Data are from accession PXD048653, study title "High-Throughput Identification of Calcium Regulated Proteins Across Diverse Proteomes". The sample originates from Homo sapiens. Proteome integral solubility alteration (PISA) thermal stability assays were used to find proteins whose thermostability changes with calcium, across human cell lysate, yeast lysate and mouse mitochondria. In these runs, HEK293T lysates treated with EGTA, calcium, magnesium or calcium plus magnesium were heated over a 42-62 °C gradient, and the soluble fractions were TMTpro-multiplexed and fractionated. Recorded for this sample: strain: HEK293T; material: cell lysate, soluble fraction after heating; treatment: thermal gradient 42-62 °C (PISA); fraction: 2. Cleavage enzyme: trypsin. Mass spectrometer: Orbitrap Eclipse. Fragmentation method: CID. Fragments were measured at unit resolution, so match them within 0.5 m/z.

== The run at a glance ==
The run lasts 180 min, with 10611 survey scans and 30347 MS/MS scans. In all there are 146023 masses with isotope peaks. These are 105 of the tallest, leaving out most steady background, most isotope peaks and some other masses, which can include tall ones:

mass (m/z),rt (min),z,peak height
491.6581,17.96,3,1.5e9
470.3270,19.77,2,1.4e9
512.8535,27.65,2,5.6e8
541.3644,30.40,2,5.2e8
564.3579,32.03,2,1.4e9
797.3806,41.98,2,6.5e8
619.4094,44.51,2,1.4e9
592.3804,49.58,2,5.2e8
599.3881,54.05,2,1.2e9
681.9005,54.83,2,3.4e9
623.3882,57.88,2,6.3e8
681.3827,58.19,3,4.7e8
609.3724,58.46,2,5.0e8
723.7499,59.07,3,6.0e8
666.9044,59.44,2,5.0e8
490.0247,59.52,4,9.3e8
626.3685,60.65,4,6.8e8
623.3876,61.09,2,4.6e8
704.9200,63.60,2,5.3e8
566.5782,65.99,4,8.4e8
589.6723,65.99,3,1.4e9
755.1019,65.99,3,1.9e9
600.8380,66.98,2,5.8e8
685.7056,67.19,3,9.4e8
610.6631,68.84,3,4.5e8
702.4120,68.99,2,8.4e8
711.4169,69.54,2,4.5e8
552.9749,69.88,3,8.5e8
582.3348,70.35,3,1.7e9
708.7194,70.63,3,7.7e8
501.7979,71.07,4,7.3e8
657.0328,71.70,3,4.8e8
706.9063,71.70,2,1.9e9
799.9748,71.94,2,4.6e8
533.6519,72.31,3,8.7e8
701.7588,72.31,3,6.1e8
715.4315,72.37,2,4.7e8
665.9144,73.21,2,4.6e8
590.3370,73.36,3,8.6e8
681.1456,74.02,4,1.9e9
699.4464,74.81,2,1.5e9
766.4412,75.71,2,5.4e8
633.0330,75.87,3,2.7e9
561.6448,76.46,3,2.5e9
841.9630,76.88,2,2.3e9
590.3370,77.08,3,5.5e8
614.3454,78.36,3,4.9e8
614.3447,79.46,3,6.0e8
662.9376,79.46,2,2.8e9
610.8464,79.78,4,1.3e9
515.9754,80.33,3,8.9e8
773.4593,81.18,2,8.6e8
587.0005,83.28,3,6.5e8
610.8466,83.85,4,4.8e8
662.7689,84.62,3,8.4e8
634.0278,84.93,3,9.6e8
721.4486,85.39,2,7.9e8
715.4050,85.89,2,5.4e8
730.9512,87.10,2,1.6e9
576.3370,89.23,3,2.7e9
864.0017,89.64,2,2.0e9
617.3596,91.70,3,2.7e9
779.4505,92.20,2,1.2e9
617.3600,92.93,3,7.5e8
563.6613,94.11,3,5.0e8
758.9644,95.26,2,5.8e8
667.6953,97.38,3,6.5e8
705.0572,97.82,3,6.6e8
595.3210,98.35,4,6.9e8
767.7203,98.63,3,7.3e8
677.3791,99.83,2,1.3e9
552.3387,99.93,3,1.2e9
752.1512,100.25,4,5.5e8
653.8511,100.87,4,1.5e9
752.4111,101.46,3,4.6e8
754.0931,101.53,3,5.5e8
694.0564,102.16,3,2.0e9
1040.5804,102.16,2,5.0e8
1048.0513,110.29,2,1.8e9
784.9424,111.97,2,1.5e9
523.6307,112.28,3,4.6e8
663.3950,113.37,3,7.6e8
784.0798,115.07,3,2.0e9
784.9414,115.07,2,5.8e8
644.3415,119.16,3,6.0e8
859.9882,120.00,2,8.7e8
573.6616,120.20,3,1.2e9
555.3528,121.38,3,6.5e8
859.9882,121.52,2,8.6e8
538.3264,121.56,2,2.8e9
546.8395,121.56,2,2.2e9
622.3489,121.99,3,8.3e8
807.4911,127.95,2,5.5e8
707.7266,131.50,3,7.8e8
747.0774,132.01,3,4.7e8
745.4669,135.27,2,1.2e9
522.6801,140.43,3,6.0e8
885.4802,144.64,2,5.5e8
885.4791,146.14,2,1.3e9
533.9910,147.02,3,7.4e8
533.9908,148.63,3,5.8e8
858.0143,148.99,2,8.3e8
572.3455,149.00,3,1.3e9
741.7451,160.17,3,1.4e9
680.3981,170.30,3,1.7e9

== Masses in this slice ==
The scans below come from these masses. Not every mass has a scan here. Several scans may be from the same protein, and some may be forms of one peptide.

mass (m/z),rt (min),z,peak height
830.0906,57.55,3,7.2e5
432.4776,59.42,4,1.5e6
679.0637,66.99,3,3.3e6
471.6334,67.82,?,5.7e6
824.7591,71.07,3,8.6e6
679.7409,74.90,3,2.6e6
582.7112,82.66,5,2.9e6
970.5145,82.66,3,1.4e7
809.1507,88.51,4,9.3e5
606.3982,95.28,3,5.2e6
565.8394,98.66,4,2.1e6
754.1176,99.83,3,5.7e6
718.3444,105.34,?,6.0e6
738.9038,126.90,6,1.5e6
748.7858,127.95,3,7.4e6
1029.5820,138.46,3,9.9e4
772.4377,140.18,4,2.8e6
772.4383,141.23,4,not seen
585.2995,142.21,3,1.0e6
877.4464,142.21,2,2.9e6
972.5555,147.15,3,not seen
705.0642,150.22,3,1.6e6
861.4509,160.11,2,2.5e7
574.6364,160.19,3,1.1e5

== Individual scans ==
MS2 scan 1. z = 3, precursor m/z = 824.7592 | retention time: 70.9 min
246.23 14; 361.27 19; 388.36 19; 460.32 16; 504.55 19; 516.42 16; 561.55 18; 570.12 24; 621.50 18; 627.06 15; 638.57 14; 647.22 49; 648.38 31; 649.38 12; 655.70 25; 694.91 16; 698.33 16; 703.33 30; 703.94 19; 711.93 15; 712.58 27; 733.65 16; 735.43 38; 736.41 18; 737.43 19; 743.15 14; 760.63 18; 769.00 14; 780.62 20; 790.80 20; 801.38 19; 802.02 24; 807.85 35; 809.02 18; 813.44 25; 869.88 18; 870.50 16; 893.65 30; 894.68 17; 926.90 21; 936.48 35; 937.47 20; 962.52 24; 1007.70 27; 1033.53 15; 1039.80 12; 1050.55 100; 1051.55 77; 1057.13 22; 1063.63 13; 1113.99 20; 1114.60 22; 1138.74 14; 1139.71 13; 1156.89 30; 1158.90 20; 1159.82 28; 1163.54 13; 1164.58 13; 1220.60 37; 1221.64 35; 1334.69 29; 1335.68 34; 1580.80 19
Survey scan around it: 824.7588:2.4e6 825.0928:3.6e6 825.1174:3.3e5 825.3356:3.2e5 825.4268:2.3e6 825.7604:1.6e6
Assignments:
ion	m/z
y2	246.23
y3	361.27
y4	460.32
b6++	504.55
b7++	570.12
b8++	627.06
y6	648.38
y6 isotope	649.38
b9++	655.70
b10++	711.93
y14++	733.65
y7	735.43
y7 isotope	736.41
b11++	769.00
b4	780.62
y15++	790.80
b13++	869.88
b5	893.65
b5 isotope	894.68
y9	936.48
y9 isotope	937.47
b6	1007.70
y10-NH3	1033.53
y10	1050.55
y10 isotope	1051.55
b18++ or y18++	1113.99
b7	1138.74
y11	1163.54
y12	1220.60
y12 isotope	1221.64
y13	1334.69
Best match: FVTK(tmtpro)INMNGINNSSGMVDAR
Match confidence: 0.99

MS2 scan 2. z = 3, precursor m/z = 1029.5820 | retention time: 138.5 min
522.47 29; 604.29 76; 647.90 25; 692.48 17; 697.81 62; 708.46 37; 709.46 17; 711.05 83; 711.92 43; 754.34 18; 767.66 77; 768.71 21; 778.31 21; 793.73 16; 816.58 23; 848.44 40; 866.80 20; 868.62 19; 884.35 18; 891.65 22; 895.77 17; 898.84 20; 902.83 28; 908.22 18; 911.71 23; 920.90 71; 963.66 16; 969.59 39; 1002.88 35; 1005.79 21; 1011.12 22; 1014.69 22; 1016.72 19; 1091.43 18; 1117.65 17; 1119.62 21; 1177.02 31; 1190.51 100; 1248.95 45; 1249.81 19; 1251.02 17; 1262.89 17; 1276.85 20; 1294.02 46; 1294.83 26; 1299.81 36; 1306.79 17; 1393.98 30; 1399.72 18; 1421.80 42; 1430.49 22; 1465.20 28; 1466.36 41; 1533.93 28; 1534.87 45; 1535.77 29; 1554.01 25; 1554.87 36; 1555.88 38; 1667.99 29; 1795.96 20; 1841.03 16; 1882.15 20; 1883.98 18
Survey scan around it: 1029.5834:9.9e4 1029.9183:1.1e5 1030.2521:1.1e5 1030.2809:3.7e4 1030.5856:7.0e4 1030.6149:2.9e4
Assignments:
ion	m/z
y2	522.47
b5++	604.29
y4	708.46
y4 isotope	709.46
b7++	711.05
b8++	767.66
b2	866.80
y13++	891.65
b3	963.66
y6	969.59
b12++	1002.88
b15++	1190.51
y9	1294.02
y9 isotope	1294.83
b8	1533.93
y11	1554.01
Best match: (tmtpro)-EK(tmtpro)PQDVDLPYPLNNFSVAK(tmtpro)
Match confidence: 0.99

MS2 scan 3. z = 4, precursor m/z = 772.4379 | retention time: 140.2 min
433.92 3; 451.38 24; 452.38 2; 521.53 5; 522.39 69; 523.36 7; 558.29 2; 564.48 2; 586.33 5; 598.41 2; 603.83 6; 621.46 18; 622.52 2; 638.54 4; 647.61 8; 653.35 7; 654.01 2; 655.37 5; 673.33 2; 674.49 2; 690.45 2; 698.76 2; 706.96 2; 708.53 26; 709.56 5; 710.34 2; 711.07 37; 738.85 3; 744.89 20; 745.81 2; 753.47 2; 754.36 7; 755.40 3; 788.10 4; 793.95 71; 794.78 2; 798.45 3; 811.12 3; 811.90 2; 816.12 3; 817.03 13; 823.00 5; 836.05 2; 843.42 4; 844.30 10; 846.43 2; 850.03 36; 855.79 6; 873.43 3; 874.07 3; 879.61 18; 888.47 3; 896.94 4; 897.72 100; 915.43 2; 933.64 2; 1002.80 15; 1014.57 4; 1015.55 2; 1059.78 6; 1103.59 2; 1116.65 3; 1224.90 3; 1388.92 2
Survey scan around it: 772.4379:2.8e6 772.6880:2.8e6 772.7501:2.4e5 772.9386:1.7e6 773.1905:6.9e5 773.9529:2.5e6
The same neutral mass as scan 2, at another charge, but 2 min later. The peaks in common include that scan's b7++, b12++, y2 and y4.
Assignments:
ion	m/z
b2++	433.92
y1	451.38
y1 isotope	452.38
y2	522.39
y2 isotope	523.36
y3	621.46
y3 isotope	622.52
y9++	647.61
y4	708.53
y4 isotope	709.56
b7++	711.07
b9++	816.12
b10++	897.72
b12++	1002.80
b13++	1059.78
b14++	1116.65
Best match: (tmtpro)-EK(tmtpro)PQDVDLPYPLNNFSVAK(tmtpro)
Match confidence: 0.99

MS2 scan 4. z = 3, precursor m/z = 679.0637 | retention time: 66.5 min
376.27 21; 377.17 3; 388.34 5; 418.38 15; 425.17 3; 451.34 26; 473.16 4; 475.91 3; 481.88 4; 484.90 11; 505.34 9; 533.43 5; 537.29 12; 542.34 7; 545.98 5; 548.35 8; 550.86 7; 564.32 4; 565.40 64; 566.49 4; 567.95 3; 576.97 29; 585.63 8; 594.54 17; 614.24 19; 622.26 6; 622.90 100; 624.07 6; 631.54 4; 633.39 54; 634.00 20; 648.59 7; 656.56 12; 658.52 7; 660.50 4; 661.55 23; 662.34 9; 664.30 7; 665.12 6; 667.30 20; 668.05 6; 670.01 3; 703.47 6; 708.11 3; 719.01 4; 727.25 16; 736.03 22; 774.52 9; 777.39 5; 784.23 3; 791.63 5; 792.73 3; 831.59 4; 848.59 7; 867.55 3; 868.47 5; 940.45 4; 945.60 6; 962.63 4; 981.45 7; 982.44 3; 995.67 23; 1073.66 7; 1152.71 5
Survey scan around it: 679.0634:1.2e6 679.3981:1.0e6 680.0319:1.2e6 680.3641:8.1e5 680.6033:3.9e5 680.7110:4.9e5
Assignments:
ion	m/z
b1	418.38
y1	451.34
y6++	481.88
b2	505.34
b8++	537.29
y7++	545.98
y2-NH3	548.35
y2	565.40
y2 isotope	566.49
b9++	594.54
b10++	622.90
y9++	631.54
y3-H2O	660.50
y3-NH3	661.55
y10++	667.30
b4	703.47
b12++	736.03
b5	774.52
y4	791.63
y4 isotope	792.73
y5	848.59
y6	962.63
b8	1073.66
Best match: (tmtpro)-ISPTAGNQNGLLNK(tmtpro)
Match confidence: 0.99

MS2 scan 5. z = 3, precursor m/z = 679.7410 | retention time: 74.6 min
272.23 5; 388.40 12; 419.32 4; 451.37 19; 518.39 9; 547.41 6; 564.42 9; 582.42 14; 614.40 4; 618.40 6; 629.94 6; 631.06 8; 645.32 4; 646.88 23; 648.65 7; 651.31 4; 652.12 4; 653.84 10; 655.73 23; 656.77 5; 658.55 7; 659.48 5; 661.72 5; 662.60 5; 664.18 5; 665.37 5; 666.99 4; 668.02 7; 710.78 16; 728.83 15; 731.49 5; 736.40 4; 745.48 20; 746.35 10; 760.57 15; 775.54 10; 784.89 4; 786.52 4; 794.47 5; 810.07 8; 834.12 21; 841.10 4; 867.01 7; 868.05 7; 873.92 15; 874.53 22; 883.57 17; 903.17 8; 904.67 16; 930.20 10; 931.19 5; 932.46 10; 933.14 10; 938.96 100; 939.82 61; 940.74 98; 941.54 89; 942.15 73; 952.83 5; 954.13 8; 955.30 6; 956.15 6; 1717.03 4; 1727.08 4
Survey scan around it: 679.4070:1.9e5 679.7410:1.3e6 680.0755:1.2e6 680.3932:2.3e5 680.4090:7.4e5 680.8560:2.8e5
Assignments:
ion	m/z
y2	272.23
b1	419.32
y4	518.39
b2	547.41
b5++	582.42
b3	618.40
b6++	646.88
y9++	653.84
y10++ or b8++	710.78
b4	731.49
y7	745.48
y7 isotope	746.35
b9++	760.57
y12++	810.07
b10++	834.12
y8	874.53
b11++	883.57
b12++	932.46
Best match: (tmtpro)-NQALK(tmtpro)EAGVFVPR
Match confidence: 0.99

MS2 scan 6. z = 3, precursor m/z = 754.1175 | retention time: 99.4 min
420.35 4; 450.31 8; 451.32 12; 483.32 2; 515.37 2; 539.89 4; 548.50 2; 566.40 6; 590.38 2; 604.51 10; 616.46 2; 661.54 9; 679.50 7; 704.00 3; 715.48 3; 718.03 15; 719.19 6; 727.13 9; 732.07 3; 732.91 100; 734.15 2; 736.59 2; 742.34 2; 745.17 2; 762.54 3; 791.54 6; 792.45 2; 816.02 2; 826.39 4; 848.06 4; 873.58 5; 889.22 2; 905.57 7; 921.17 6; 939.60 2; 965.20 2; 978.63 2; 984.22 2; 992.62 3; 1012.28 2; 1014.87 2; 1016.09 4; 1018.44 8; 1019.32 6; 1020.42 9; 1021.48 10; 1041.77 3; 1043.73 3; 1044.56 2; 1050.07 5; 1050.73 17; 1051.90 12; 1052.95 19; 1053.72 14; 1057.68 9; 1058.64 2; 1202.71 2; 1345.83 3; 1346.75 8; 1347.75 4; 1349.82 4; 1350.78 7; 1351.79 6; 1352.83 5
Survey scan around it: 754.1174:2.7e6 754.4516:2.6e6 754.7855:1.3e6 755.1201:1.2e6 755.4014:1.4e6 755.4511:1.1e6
Assignments:
ion	m/z
b1	420.35
y1	451.32
b2-H2O	515.37
y2	566.40
b5++	604.51
b6++ or y3-H2O	661.54
y3	679.50
b7++	718.03
b8++	791.54
y4	826.39
b9++	848.06
b10++	905.57
y10++	921.17
y5	939.60
a4	1050.73
Best match: (tmtpro)-DLK(tmtpro)LENLM(ox)LDK(tmtpro)
Match confidence: 0.60
Could also be: (tmtpro)-DIK(tmtpro)LENLM(ox)LDK(tmtpro) (0.35)
The sequence fits with Ile and with Leu.

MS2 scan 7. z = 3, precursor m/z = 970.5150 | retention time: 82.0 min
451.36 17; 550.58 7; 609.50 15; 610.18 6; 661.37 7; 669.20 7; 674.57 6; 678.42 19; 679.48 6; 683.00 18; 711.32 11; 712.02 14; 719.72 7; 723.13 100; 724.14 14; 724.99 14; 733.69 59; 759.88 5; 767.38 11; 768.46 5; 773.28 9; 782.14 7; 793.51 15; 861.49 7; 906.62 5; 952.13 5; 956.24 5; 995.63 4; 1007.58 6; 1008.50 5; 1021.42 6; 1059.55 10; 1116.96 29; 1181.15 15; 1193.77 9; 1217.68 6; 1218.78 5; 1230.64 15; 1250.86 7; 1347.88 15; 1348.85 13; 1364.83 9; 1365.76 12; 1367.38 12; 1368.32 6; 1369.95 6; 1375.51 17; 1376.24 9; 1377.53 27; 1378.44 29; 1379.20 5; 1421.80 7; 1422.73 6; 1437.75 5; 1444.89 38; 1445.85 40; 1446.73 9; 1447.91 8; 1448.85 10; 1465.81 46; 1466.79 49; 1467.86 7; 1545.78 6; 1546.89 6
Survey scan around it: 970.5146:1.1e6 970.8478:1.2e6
Assignments:
ion	m/z
y1	451.36
y2	550.58
b8++	609.50
y3-NH3	661.37
y10++	674.57
y3	678.42
y3 isotope	679.48
b9++	683.00
y11++	723.13
b10++	733.69
b11++	782.14
y4	793.51
b5	861.49
y5	906.62
b15++	952.13
y6	1007.58
y6 isotope	1008.50
b6	1021.42
b18++	1116.96
y8	1193.77
b8	1217.68
b8 isotope	1218.78
y9	1250.86
y10	1347.88
y10 isotope	1348.85
b9	1364.83
y11	1444.89
y11 isotope	1445.85
b10	1465.81
b10 isotope	1466.79
Best match: (tmtpro)-AAREEC(cam)PVFTPPGGETLDQVK(tmtpro)
Match confidence: 0.99

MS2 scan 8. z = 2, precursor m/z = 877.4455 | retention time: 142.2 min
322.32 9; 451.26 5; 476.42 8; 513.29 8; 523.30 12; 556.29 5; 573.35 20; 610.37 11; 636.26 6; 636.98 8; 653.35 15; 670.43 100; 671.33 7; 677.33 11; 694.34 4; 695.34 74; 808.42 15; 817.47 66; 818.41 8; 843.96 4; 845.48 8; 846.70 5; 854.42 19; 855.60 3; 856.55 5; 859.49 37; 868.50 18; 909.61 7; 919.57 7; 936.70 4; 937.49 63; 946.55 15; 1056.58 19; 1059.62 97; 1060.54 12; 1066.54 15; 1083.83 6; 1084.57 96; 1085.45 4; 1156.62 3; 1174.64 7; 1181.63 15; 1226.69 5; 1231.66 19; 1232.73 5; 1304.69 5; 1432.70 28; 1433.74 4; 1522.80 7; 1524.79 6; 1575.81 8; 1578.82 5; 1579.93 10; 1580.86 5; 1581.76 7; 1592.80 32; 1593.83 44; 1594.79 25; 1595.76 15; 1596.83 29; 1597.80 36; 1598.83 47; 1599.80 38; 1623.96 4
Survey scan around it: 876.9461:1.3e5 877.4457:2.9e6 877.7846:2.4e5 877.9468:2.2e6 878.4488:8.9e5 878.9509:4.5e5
Assignments:
ion	m/z
y4	476.42
b1	523.30
y5-NH3	556.29
y5	573.35
y6-NH3	653.35
y6	670.43
y6 isotope	671.33
b3-H2O	677.33
b3	695.34
b4	808.42
y7	817.47
y7 isotope	818.41
precursor-H2O++	868.50
a5	909.61
b5-H2O	919.57
b5	937.49
y8	946.55
a6	1056.58
y9	1059.62
y9 isotope	1060.54
b6-H2O	1066.54
b6	1084.57
b6 isotope	1085.45
y10-H2O	1156.62
y10	1174.64
b7	1181.63
y11	1231.66
y11 isotope	1232.73
b10	1522.80
b11	1579.93
b11 isotope	1580.86
Best match: (tmtpro)-W(diox)GDIEFPPPFGR
Match confidence: 0.90

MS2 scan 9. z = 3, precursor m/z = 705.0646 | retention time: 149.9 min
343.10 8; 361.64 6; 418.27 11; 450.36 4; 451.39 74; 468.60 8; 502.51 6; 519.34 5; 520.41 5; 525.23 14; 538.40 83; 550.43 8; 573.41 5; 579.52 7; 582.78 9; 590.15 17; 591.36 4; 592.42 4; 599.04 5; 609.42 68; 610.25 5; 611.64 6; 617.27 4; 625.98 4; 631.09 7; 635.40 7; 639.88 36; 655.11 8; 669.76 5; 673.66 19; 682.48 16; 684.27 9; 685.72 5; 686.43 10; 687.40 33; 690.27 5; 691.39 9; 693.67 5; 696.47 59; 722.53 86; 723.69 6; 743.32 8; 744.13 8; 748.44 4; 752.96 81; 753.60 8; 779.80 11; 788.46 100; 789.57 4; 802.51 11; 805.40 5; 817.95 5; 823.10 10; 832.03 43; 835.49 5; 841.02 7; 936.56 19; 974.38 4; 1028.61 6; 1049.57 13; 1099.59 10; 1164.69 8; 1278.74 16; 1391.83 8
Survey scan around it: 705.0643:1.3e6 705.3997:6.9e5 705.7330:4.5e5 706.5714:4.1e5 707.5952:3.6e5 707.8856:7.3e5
Assignments:
ion	m/z
b1	418.27
y1	451.39
b8++	525.23
y2	538.40
b3-NH3	573.41
b9++	582.78
y3	609.42
y3 isotope	610.25
b10++	639.88
y9++	655.11
b11-H2O++	687.40
b4	691.39
b11++	696.47
y4	722.53
y4 isotope	723.69
b5	748.44
b12++	752.96
b13++	788.46
b6	805.40
b14-H2O++	823.10
b14++	832.03
y5	835.49
b7	936.56
b8	1049.57
b9	1164.69
b10	1278.74
b11	1391.83
Best match: (tmtpro)-IGN(deam)TGGMLDNILASK(tmtpro)
Match confidence: 0.95

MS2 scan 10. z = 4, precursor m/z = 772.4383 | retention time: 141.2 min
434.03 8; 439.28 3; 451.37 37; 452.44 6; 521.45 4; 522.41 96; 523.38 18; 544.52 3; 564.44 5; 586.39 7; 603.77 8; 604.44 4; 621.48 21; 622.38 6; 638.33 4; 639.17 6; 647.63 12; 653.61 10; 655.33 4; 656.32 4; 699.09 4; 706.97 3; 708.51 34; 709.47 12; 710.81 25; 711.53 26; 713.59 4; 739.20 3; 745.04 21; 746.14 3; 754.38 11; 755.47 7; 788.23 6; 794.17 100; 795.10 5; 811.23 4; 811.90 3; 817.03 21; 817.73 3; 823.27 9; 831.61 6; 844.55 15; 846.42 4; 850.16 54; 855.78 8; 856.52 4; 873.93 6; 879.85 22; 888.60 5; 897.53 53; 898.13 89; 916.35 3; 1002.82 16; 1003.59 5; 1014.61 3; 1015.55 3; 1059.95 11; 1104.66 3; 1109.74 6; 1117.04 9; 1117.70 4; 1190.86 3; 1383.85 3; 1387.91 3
The same neutral mass as scan 2, at another charge, but 3 min later. Shared peaks include that scan's b7++, b12++, y2 and y4.
Assignments:
ion	m/z
b2++	434.03
y1	451.37
y1 isotope	452.44
y2	522.41
y2 isotope	523.38
b5++	603.77
y3	621.48
y3 isotope	622.38
y9++	647.63
b6++	653.61
y4	708.51
y4 isotope	709.47
b7++	710.81
b10++	897.53
b12++	1002.82
b13++	1059.95
b14++	1117.04
Best match: (tmtpro)-EK(tmtpro)PQDVDLPYPLNNFSVAK(tmtpro)
Match confidence: 0.99

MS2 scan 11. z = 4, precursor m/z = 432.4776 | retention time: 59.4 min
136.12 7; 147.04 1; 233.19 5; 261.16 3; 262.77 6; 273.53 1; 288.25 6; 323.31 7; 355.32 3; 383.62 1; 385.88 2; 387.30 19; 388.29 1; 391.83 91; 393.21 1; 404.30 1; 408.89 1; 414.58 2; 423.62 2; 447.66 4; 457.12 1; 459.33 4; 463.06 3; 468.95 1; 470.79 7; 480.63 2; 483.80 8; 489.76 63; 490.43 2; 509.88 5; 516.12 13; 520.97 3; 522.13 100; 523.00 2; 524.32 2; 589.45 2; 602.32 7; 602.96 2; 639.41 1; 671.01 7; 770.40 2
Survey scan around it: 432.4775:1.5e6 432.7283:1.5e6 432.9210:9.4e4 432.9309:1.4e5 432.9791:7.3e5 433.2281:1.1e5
Assignments:
ion	m/z
imm Y	136.12
y4++	262.77
y2	288.25
y6++	385.88
y3	387.30
y3 isotope	388.29
y7++	459.33
y8++	509.88
y4	524.32
b8++	602.32
b9++	671.01
Best match: (tmtpro)-YPGSTFMDHVLR
Match confidence: 0.90

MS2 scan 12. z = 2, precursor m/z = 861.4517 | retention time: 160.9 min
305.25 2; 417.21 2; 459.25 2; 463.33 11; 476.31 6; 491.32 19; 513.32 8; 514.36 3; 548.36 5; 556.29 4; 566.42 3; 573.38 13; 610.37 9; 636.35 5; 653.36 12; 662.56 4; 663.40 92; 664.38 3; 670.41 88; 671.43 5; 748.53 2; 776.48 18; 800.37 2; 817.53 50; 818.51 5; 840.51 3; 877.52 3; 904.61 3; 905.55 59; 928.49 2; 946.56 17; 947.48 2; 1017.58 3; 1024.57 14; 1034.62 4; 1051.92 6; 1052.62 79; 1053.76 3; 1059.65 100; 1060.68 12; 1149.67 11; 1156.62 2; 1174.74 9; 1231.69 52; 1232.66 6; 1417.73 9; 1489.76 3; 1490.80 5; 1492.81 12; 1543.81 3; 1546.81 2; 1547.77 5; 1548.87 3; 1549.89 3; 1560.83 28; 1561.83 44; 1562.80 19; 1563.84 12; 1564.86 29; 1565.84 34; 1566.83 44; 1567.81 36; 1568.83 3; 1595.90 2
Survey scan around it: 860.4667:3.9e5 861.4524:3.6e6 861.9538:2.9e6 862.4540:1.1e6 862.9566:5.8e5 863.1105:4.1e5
Compared with scan 8, this peptide measures about 31.99 Da lighter. The peaks in common include that scan's y4, y5, y6, y7, y8, y9, y10 and y11. Moved by the same mass: that scan's b1 to 491.32, b3 to 663.40, b4 to 776.48, b5 to 905.55, b6 to 1052.62.
Assignments:
ion	m/z
y4-NH3	459.25
a1	463.33
y4	476.31
b1	491.32
b2	548.36
y5-NH3	556.29
y5	573.38
y6-NH3	653.36
b3	663.40
b3 isotope	664.38
y6	670.41
y6 isotope	671.43
a4	748.53
b4	776.48
y7	817.53
y7 isotope	818.51
a5	877.52
b5	905.55
y8-H2O	928.49
y8	946.56
y8 isotope	947.48
a6	1024.57
b6-H2O	1034.62
b6	1052.62
b6 isotope	1053.76
y9	1059.65
y9 isotope	1060.68
b7	1149.67
y10-H2O	1156.62
y10	1174.74
y11	1231.69
y11 isotope	1232.66
b10	1490.80
b11	1547.77
b11 isotope	1548.87
Best match: (tmtpro)-WGDIEFPPPFGR
Match confidence: 0.99

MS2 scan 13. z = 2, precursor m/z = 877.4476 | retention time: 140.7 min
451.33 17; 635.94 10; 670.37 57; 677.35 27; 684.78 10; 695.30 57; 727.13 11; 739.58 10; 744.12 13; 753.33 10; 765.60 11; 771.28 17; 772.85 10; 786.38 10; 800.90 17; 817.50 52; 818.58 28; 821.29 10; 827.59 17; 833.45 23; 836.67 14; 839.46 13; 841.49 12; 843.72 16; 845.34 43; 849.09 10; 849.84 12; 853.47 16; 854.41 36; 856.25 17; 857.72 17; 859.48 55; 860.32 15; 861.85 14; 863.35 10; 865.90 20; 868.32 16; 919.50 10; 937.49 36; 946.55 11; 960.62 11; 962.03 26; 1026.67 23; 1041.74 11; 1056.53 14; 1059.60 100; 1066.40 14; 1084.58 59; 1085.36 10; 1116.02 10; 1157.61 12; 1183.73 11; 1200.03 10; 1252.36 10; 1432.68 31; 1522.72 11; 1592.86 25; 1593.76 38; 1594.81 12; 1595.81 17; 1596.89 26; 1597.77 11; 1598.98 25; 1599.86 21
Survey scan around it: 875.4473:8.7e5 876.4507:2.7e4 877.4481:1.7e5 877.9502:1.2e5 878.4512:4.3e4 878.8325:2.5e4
Assignments:
ion	m/z
y6	670.37
b3-H2O	677.35
b3	695.30
y7	817.50
y7 isotope	818.58
precursor-H2O++	868.32
b5-H2O	919.50
b5	937.49
y8	946.55
a6	1056.53
y9	1059.60
b6	1084.58
y10-NH3	1157.61
b10	1522.72
Best match: (tmtpro)-W(diox)GDIEFPPPFGR
Match confidence: 0.40

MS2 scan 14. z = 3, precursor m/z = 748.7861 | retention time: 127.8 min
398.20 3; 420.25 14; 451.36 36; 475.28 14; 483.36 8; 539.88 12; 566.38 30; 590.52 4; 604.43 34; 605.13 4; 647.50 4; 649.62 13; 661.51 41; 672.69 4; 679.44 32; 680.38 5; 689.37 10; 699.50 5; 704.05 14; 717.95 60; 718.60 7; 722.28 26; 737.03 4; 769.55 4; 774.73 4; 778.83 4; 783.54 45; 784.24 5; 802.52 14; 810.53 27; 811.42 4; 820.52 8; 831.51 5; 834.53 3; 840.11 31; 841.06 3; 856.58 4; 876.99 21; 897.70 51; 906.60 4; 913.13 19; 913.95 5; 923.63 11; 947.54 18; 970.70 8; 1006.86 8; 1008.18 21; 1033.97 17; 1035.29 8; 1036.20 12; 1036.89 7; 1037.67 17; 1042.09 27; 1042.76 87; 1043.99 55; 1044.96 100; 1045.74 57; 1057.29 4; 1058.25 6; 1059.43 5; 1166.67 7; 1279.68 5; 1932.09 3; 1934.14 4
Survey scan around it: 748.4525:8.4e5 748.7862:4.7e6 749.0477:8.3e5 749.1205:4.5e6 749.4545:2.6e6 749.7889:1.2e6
Assignments:
ion	m/z
b1	420.25
y1	451.36
b3++	483.36
b4++	539.88
y2	566.38
b5++	604.43
b6++	661.51
y3	679.44
y3 isotope	680.38
b7++	717.95
b8++	783.54
y4	810.53
y4 isotope	811.42
b9++	840.11
y9++	856.58
b10++	897.70
y5-NH3	906.60
y10++	913.13
y5	923.63
y6	1037.67
y7	1166.67
y8	1279.68
Best match: (tmtpro)-DLK(tmtpro)LENLMLDK(tmtpro)
Match confidence: 0.60
Could also be: (tmtpro)-DIK(tmtpro)LENLMLDK(tmtpro) (0.35)
The sequence fits with Ile and with Leu.

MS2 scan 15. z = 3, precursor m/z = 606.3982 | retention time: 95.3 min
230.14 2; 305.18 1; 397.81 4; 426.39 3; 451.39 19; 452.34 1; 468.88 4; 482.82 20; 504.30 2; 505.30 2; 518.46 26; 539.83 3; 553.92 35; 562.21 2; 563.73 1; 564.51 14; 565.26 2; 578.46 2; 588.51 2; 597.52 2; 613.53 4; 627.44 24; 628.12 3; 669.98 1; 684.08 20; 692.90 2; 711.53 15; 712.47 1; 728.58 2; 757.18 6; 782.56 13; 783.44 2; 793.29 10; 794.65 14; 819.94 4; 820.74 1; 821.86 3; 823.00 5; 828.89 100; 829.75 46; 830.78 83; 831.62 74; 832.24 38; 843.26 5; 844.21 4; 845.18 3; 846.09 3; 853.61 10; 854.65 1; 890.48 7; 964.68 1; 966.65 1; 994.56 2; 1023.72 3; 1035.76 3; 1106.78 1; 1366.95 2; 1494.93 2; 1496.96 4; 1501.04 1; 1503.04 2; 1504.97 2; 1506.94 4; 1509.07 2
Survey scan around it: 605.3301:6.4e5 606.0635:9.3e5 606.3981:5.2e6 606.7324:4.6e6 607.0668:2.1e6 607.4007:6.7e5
Assignments:
ion	m/z
b2++	397.81
b3++	426.39
y1	451.39
y1 isotope	452.34
b4++	482.82
b5++	518.46
b6++	553.92
y2	564.51
b7++	627.44
b8++	684.08
y3	711.53
y3 isotope	712.47
y8++	728.58
y4	782.56
y4 isotope	783.44
b2	794.65
y5	853.61
y5 isotope	854.65
b4	964.68
y6	966.65
y7	1023.72
b5	1035.76
b6	1106.78
b8	1366.95
Best match: (tmtpro)-GK(tmtpro)GLAAFLK(tmtpro)
Match confidence: 0.99

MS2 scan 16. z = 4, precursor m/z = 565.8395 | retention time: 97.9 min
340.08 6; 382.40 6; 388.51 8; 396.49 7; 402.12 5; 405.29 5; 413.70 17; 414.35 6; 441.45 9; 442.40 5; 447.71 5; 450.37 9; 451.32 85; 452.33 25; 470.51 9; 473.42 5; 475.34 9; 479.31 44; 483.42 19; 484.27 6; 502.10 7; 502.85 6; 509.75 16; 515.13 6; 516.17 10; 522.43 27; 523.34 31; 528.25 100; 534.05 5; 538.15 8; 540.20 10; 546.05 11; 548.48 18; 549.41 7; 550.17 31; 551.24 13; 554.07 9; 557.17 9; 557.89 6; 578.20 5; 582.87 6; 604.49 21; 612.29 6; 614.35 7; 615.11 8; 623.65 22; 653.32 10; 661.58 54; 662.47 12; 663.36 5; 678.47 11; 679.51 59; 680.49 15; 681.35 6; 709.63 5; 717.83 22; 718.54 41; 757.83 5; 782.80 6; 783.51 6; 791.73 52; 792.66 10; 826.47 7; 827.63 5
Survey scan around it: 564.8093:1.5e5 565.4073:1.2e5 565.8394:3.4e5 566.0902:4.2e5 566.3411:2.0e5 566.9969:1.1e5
Assignments:
ion	m/z
y4++	413.70
y1	451.32
y1 isotope	452.33
y5++	470.51
b3++	483.42
b4++	540.20
b5++	604.49
b6++	661.58
y3	679.51
y3 isotope	680.49
b7++	717.83
b8++	791.73
y4	826.47
Best match: (tmtpro)-DLK(tmtpro)LENLM(ox)LDK(tmtpro)
Match confidence: 0.60
Could also be: (tmtpro)-DIK(tmtpro)LENLM(ox)LDK(tmtpro) (0.35)
The sequence fits with Ile and with Leu.

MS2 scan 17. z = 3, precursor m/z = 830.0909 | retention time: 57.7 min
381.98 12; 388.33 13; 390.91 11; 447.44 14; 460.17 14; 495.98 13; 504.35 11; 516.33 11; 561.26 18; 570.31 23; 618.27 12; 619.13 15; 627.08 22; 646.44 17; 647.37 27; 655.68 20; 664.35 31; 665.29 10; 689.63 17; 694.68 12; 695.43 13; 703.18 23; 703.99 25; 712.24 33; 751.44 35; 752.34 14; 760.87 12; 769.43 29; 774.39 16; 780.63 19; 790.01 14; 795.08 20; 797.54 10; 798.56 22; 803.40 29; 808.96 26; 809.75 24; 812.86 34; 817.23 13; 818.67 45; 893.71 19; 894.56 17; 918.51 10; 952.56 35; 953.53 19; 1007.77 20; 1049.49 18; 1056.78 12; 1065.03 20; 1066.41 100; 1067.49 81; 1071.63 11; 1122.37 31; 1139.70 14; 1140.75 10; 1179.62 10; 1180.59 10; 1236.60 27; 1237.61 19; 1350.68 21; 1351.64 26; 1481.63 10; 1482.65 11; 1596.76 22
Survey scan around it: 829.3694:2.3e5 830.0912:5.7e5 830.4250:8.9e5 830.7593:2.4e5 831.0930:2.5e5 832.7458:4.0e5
Against scan 1, the neutral mass is about 16.00 Da heavier. Recurring here: scan 1's b4, b5, b6, b6++, b8++, b9++, b10++ and y4. Moved by the same mass: that scan's y6 to 664.35, y7 to 751.44, y9 to 952.56, y10 to 1066.41, y11 to 1179.62.
Assignments:
ion	m/z
b4++	390.91
b5++	447.44
y4	460.17
b6++	504.35
y12++	619.13
b8++	627.08
y6-NH3	647.37
b9++	655.68
y6	664.35
y6 isotope	665.29
b10-H2O++	703.18
b10++	712.24
y7	751.44
y7 isotope	752.34
b4	780.63
y15++	798.56
b12-H2O++	817.23
b5	893.71
y9	952.56
y9 isotope	953.53
b6	1007.77
y10-NH3	1049.49
y10	1066.41
y10 isotope	1067.49
b18++	1122.37
y11	1179.62
y12	1236.60
y12 isotope	1237.61
y13	1350.68
y14	1481.63
y14 isotope	1482.65
Best match: FVTK(tmtpro)INMNGINNSSGM(ox)VDAR
Match confidence: 0.99

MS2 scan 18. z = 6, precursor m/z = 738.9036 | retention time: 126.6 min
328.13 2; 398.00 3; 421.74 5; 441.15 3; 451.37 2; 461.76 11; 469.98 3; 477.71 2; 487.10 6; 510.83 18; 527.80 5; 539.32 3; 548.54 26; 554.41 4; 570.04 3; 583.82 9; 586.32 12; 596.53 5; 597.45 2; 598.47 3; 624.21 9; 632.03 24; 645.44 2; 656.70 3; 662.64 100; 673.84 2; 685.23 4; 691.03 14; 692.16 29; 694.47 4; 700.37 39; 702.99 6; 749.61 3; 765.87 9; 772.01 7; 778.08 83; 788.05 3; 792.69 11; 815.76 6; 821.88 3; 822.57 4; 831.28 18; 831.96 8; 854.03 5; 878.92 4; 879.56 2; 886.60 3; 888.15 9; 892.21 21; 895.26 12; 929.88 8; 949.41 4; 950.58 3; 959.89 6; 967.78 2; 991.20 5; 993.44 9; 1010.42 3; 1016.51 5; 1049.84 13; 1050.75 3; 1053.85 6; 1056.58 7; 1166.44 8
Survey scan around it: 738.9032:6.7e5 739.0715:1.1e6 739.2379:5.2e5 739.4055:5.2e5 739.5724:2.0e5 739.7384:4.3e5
Assignments:
ion	m/z
y1	451.37
y2	548.54
b6++	632.03
y3	645.44
b13+++	662.64
y9++	692.16
b14+++	700.37
b9++	765.87
y17+++	778.08
y11++	831.28
y20+++	892.21
y12++	895.26
b13++	993.44
b14++	1049.84
y17++	1166.44
Best match: (tmtpro)-K(tmtpro)PGYHAPVALLNDIPQSTEQYDPFAEHRPPK(tmtpro)
Match confidence: 0.99

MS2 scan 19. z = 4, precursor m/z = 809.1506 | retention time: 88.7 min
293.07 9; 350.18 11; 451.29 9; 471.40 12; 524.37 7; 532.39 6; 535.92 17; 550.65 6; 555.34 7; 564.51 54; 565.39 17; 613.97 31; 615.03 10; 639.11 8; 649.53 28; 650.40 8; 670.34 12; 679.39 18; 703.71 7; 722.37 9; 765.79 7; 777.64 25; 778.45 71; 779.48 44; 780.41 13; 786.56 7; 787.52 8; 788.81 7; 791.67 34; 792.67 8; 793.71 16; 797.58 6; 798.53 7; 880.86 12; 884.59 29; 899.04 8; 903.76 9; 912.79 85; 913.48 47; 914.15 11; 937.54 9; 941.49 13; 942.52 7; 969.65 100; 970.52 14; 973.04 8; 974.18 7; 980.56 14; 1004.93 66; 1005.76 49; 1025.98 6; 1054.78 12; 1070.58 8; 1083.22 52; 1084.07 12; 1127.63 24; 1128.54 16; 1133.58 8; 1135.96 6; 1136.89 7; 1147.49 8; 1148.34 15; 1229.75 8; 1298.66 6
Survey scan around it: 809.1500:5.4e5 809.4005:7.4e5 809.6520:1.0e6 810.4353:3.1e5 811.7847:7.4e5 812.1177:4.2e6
Assignments:
ion	m/z
b6++	471.40
y4	524.37
y13+++	532.39
b7++	535.92
b8++	564.51
b9++	613.97
b10++	649.53
y18+++	670.34
b4	679.39
y20+++	722.37
b5	778.45
b5 isotope	779.48
y6	786.56
y13-H2O++	788.81
y16++	912.79
b6	941.49
b6 isotope	942.52
y18++	1004.93
b7	1070.58
b8	1127.63
b8 isotope	1128.54
y21++	1147.49
Best match: (tmtpro)-TTDGVYEGVAIGGDRYPGSTFM(ox)DHVLR
Match confidence: 0.90

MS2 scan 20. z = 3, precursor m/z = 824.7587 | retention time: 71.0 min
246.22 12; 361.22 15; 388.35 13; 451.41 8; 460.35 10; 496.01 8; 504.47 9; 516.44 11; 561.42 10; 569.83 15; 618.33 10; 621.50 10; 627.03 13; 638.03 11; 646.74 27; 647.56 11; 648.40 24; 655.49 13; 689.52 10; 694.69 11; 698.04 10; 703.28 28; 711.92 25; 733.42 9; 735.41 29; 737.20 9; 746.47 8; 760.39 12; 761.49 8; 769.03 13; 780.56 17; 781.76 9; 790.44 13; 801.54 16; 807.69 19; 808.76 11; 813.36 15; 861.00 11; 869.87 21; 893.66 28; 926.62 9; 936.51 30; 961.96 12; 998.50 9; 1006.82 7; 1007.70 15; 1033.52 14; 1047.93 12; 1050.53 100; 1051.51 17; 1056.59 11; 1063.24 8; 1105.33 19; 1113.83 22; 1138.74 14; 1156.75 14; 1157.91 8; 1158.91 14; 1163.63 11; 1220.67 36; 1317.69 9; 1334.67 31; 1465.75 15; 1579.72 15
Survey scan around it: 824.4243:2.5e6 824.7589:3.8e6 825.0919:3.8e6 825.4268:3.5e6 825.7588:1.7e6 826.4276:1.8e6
Same precursor as scan 1 and at about the same time. The peaks in common include that scan's y7, y9, y10, y11, y12, y13, y14++ and y15++.
Assignments:
ion	m/z
y2	246.22
y3	361.22
y4	460.35
b6++	504.47
b7++	569.83
b8++	627.03
y6	648.40
b9++	655.49
b10++	711.92
y14++	733.42
y7	735.41
b11++	769.03
b4	780.56
y15++	790.44
b13++	869.87
b5	893.66
y9	936.51
b6	1007.70
y10-NH3	1033.52
y10	1050.53
y10 isotope	1051.51
b17++	1056.59
y17++	1063.24
y18++	1113.83
b7	1138.74
y11	1163.63
y12	1220.67
y13-NH3	1317.69
y13	1334.67
y14	1465.75
y15	1579.72
Best match: FVTK(tmtpro)INMNGINNSSGMVDAR
Match confidence: 0.99

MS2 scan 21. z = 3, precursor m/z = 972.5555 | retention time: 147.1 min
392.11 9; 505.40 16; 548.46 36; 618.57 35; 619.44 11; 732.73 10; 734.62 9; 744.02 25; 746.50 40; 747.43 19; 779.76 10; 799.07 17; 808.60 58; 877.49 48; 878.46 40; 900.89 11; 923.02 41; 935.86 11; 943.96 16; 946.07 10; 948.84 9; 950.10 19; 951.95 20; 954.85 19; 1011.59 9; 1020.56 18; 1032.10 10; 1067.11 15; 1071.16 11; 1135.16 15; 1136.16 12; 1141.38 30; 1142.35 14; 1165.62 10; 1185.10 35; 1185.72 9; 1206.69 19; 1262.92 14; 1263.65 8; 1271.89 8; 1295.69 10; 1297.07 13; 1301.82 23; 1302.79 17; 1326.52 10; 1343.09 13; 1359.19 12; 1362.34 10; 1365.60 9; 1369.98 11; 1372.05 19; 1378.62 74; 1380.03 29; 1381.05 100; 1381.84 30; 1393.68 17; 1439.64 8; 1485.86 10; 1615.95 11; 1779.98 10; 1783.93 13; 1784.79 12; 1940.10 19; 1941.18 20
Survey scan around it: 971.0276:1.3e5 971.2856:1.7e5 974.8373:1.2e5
Assignments:
ion	m/z
b1	392.11
b2	505.40
y2	548.46
b3	618.57
b3 isotope	619.44
y11-H2O++	734.62
b4	746.50
b4 isotope	747.43
b12++	779.76
b5	877.49
y16++	1020.56
b17++	1071.16
b18++	1135.16
b19++	1185.10
y20++	1262.92
b9	1301.82
b9 isotope	1302.79
y11	1485.86
y15	1940.10
y15 isotope	1941.18
Best match: (tmtpro)-SLLQMVPLDEGASERPLQVPK(tmtpro)
Match confidence: 0.99

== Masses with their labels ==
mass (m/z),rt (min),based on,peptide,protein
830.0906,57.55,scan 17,FVTK(tmtpro)INMNGINNSSGM(ox)VDAR,UBE2V2
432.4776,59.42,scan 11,(tmtpro)-YPGSTFMDHVLR,ACLY
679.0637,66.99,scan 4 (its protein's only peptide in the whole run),(tmtpro)-ISPTAGNQNGLLNK(tmtpro),AUTS2 (rests on one peptide)
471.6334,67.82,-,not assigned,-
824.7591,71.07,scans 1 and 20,FVTK(tmtpro)INMNGINNSSGMVDAR,UBE2V2
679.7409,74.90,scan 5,(tmtpro)-NQALK(tmtpro)EAGVFVPR,ACLY
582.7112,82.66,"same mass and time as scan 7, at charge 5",(tmtpro)-AAREEC(cam)PVFTPPGGETLDQVK(tmtpro),TIGAR
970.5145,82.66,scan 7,(tmtpro)-AAREEC(cam)PVFTPPGGETLDQVK(tmtpro),TIGAR
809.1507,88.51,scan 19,(tmtpro)-TTDGVYEGVAIGGDRYPGSTFM(ox)DHVLR,ACLY
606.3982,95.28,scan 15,(tmtpro)-GK(tmtpro)GLAAFLK(tmtpro),SF3B1
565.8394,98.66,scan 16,(tmtpro)-DLK(tmtpro)LENLM(ox)LDK(tmtpro) (I or L uncertain),AKT3 (or a close relative)
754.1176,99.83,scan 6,(tmtpro)-DLK(tmtpro)LENLM(ox)LDK(tmtpro) (I or L uncertain),AKT3 (or a close relative)
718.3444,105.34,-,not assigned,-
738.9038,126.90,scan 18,(tmtpro)-K(tmtpro)PGYHAPVALLNDIPQSTEQYDPFAEHRPPK(tmtpro),SF3B1
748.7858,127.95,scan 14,(tmtpro)-DLK(tmtpro)LENLMLDK(tmtpro) (I or L uncertain),AKT3 (or a close relative)
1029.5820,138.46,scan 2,(tmtpro)-EK(tmtpro)PQDVDLPYPLNNFSVAK(tmtpro),AKT3
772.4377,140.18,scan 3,(tmtpro)-EK(tmtpro)PQDVDLPYPLNNFSVAK(tmtpro),AKT3
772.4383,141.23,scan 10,(tmtpro)-EK(tmtpro)PQDVDLPYPLNNFSVAK(tmtpro),AKT3
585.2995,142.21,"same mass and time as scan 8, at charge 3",(tmtpro)-W(diox)GDIEFPPPFGR,ACLY
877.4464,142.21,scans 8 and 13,(tmtpro)-W(diox)GDIEFPPPFGR,ACLY
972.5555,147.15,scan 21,(tmtpro)-SLLQMVPLDEGASERPLQVPK(tmtpro),OCRL
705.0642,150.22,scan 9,(tmtpro)-IGN(deam)TGGMLDNILASK(tmtpro),ACLY
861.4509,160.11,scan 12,(tmtpro)-WGDIEFPPPFGR,ACLY
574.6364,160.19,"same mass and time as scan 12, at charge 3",(tmtpro)-WGDIEFPPPFGR,ACLY

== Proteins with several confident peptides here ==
- Scans 2, 3, 6, 10, 14 and 16: 2 peptides of RAC-gamma serine/threonine-protein kinase (AKT3, Q9Y243). These scans cover residues 40-58 and 271-281 of its 479 residues. 1 of the peptides could also come from a close relative.
- Scans 5, 8, 9, 11, 12 and 19: 5 peptides of ATP-citrate synthase (ACLY, P53396). These scans cover residues 233-244, 636-650, 677-703 and 776-788 of its 1101 residues. Scan 13 may belong here too.
- Scans 15 and 18: 2 peptides of Splicing factor 3B subunit 1 (SF3B1, O75533). These scans cover residues 81-111 and 740-748 of its 1304 residues.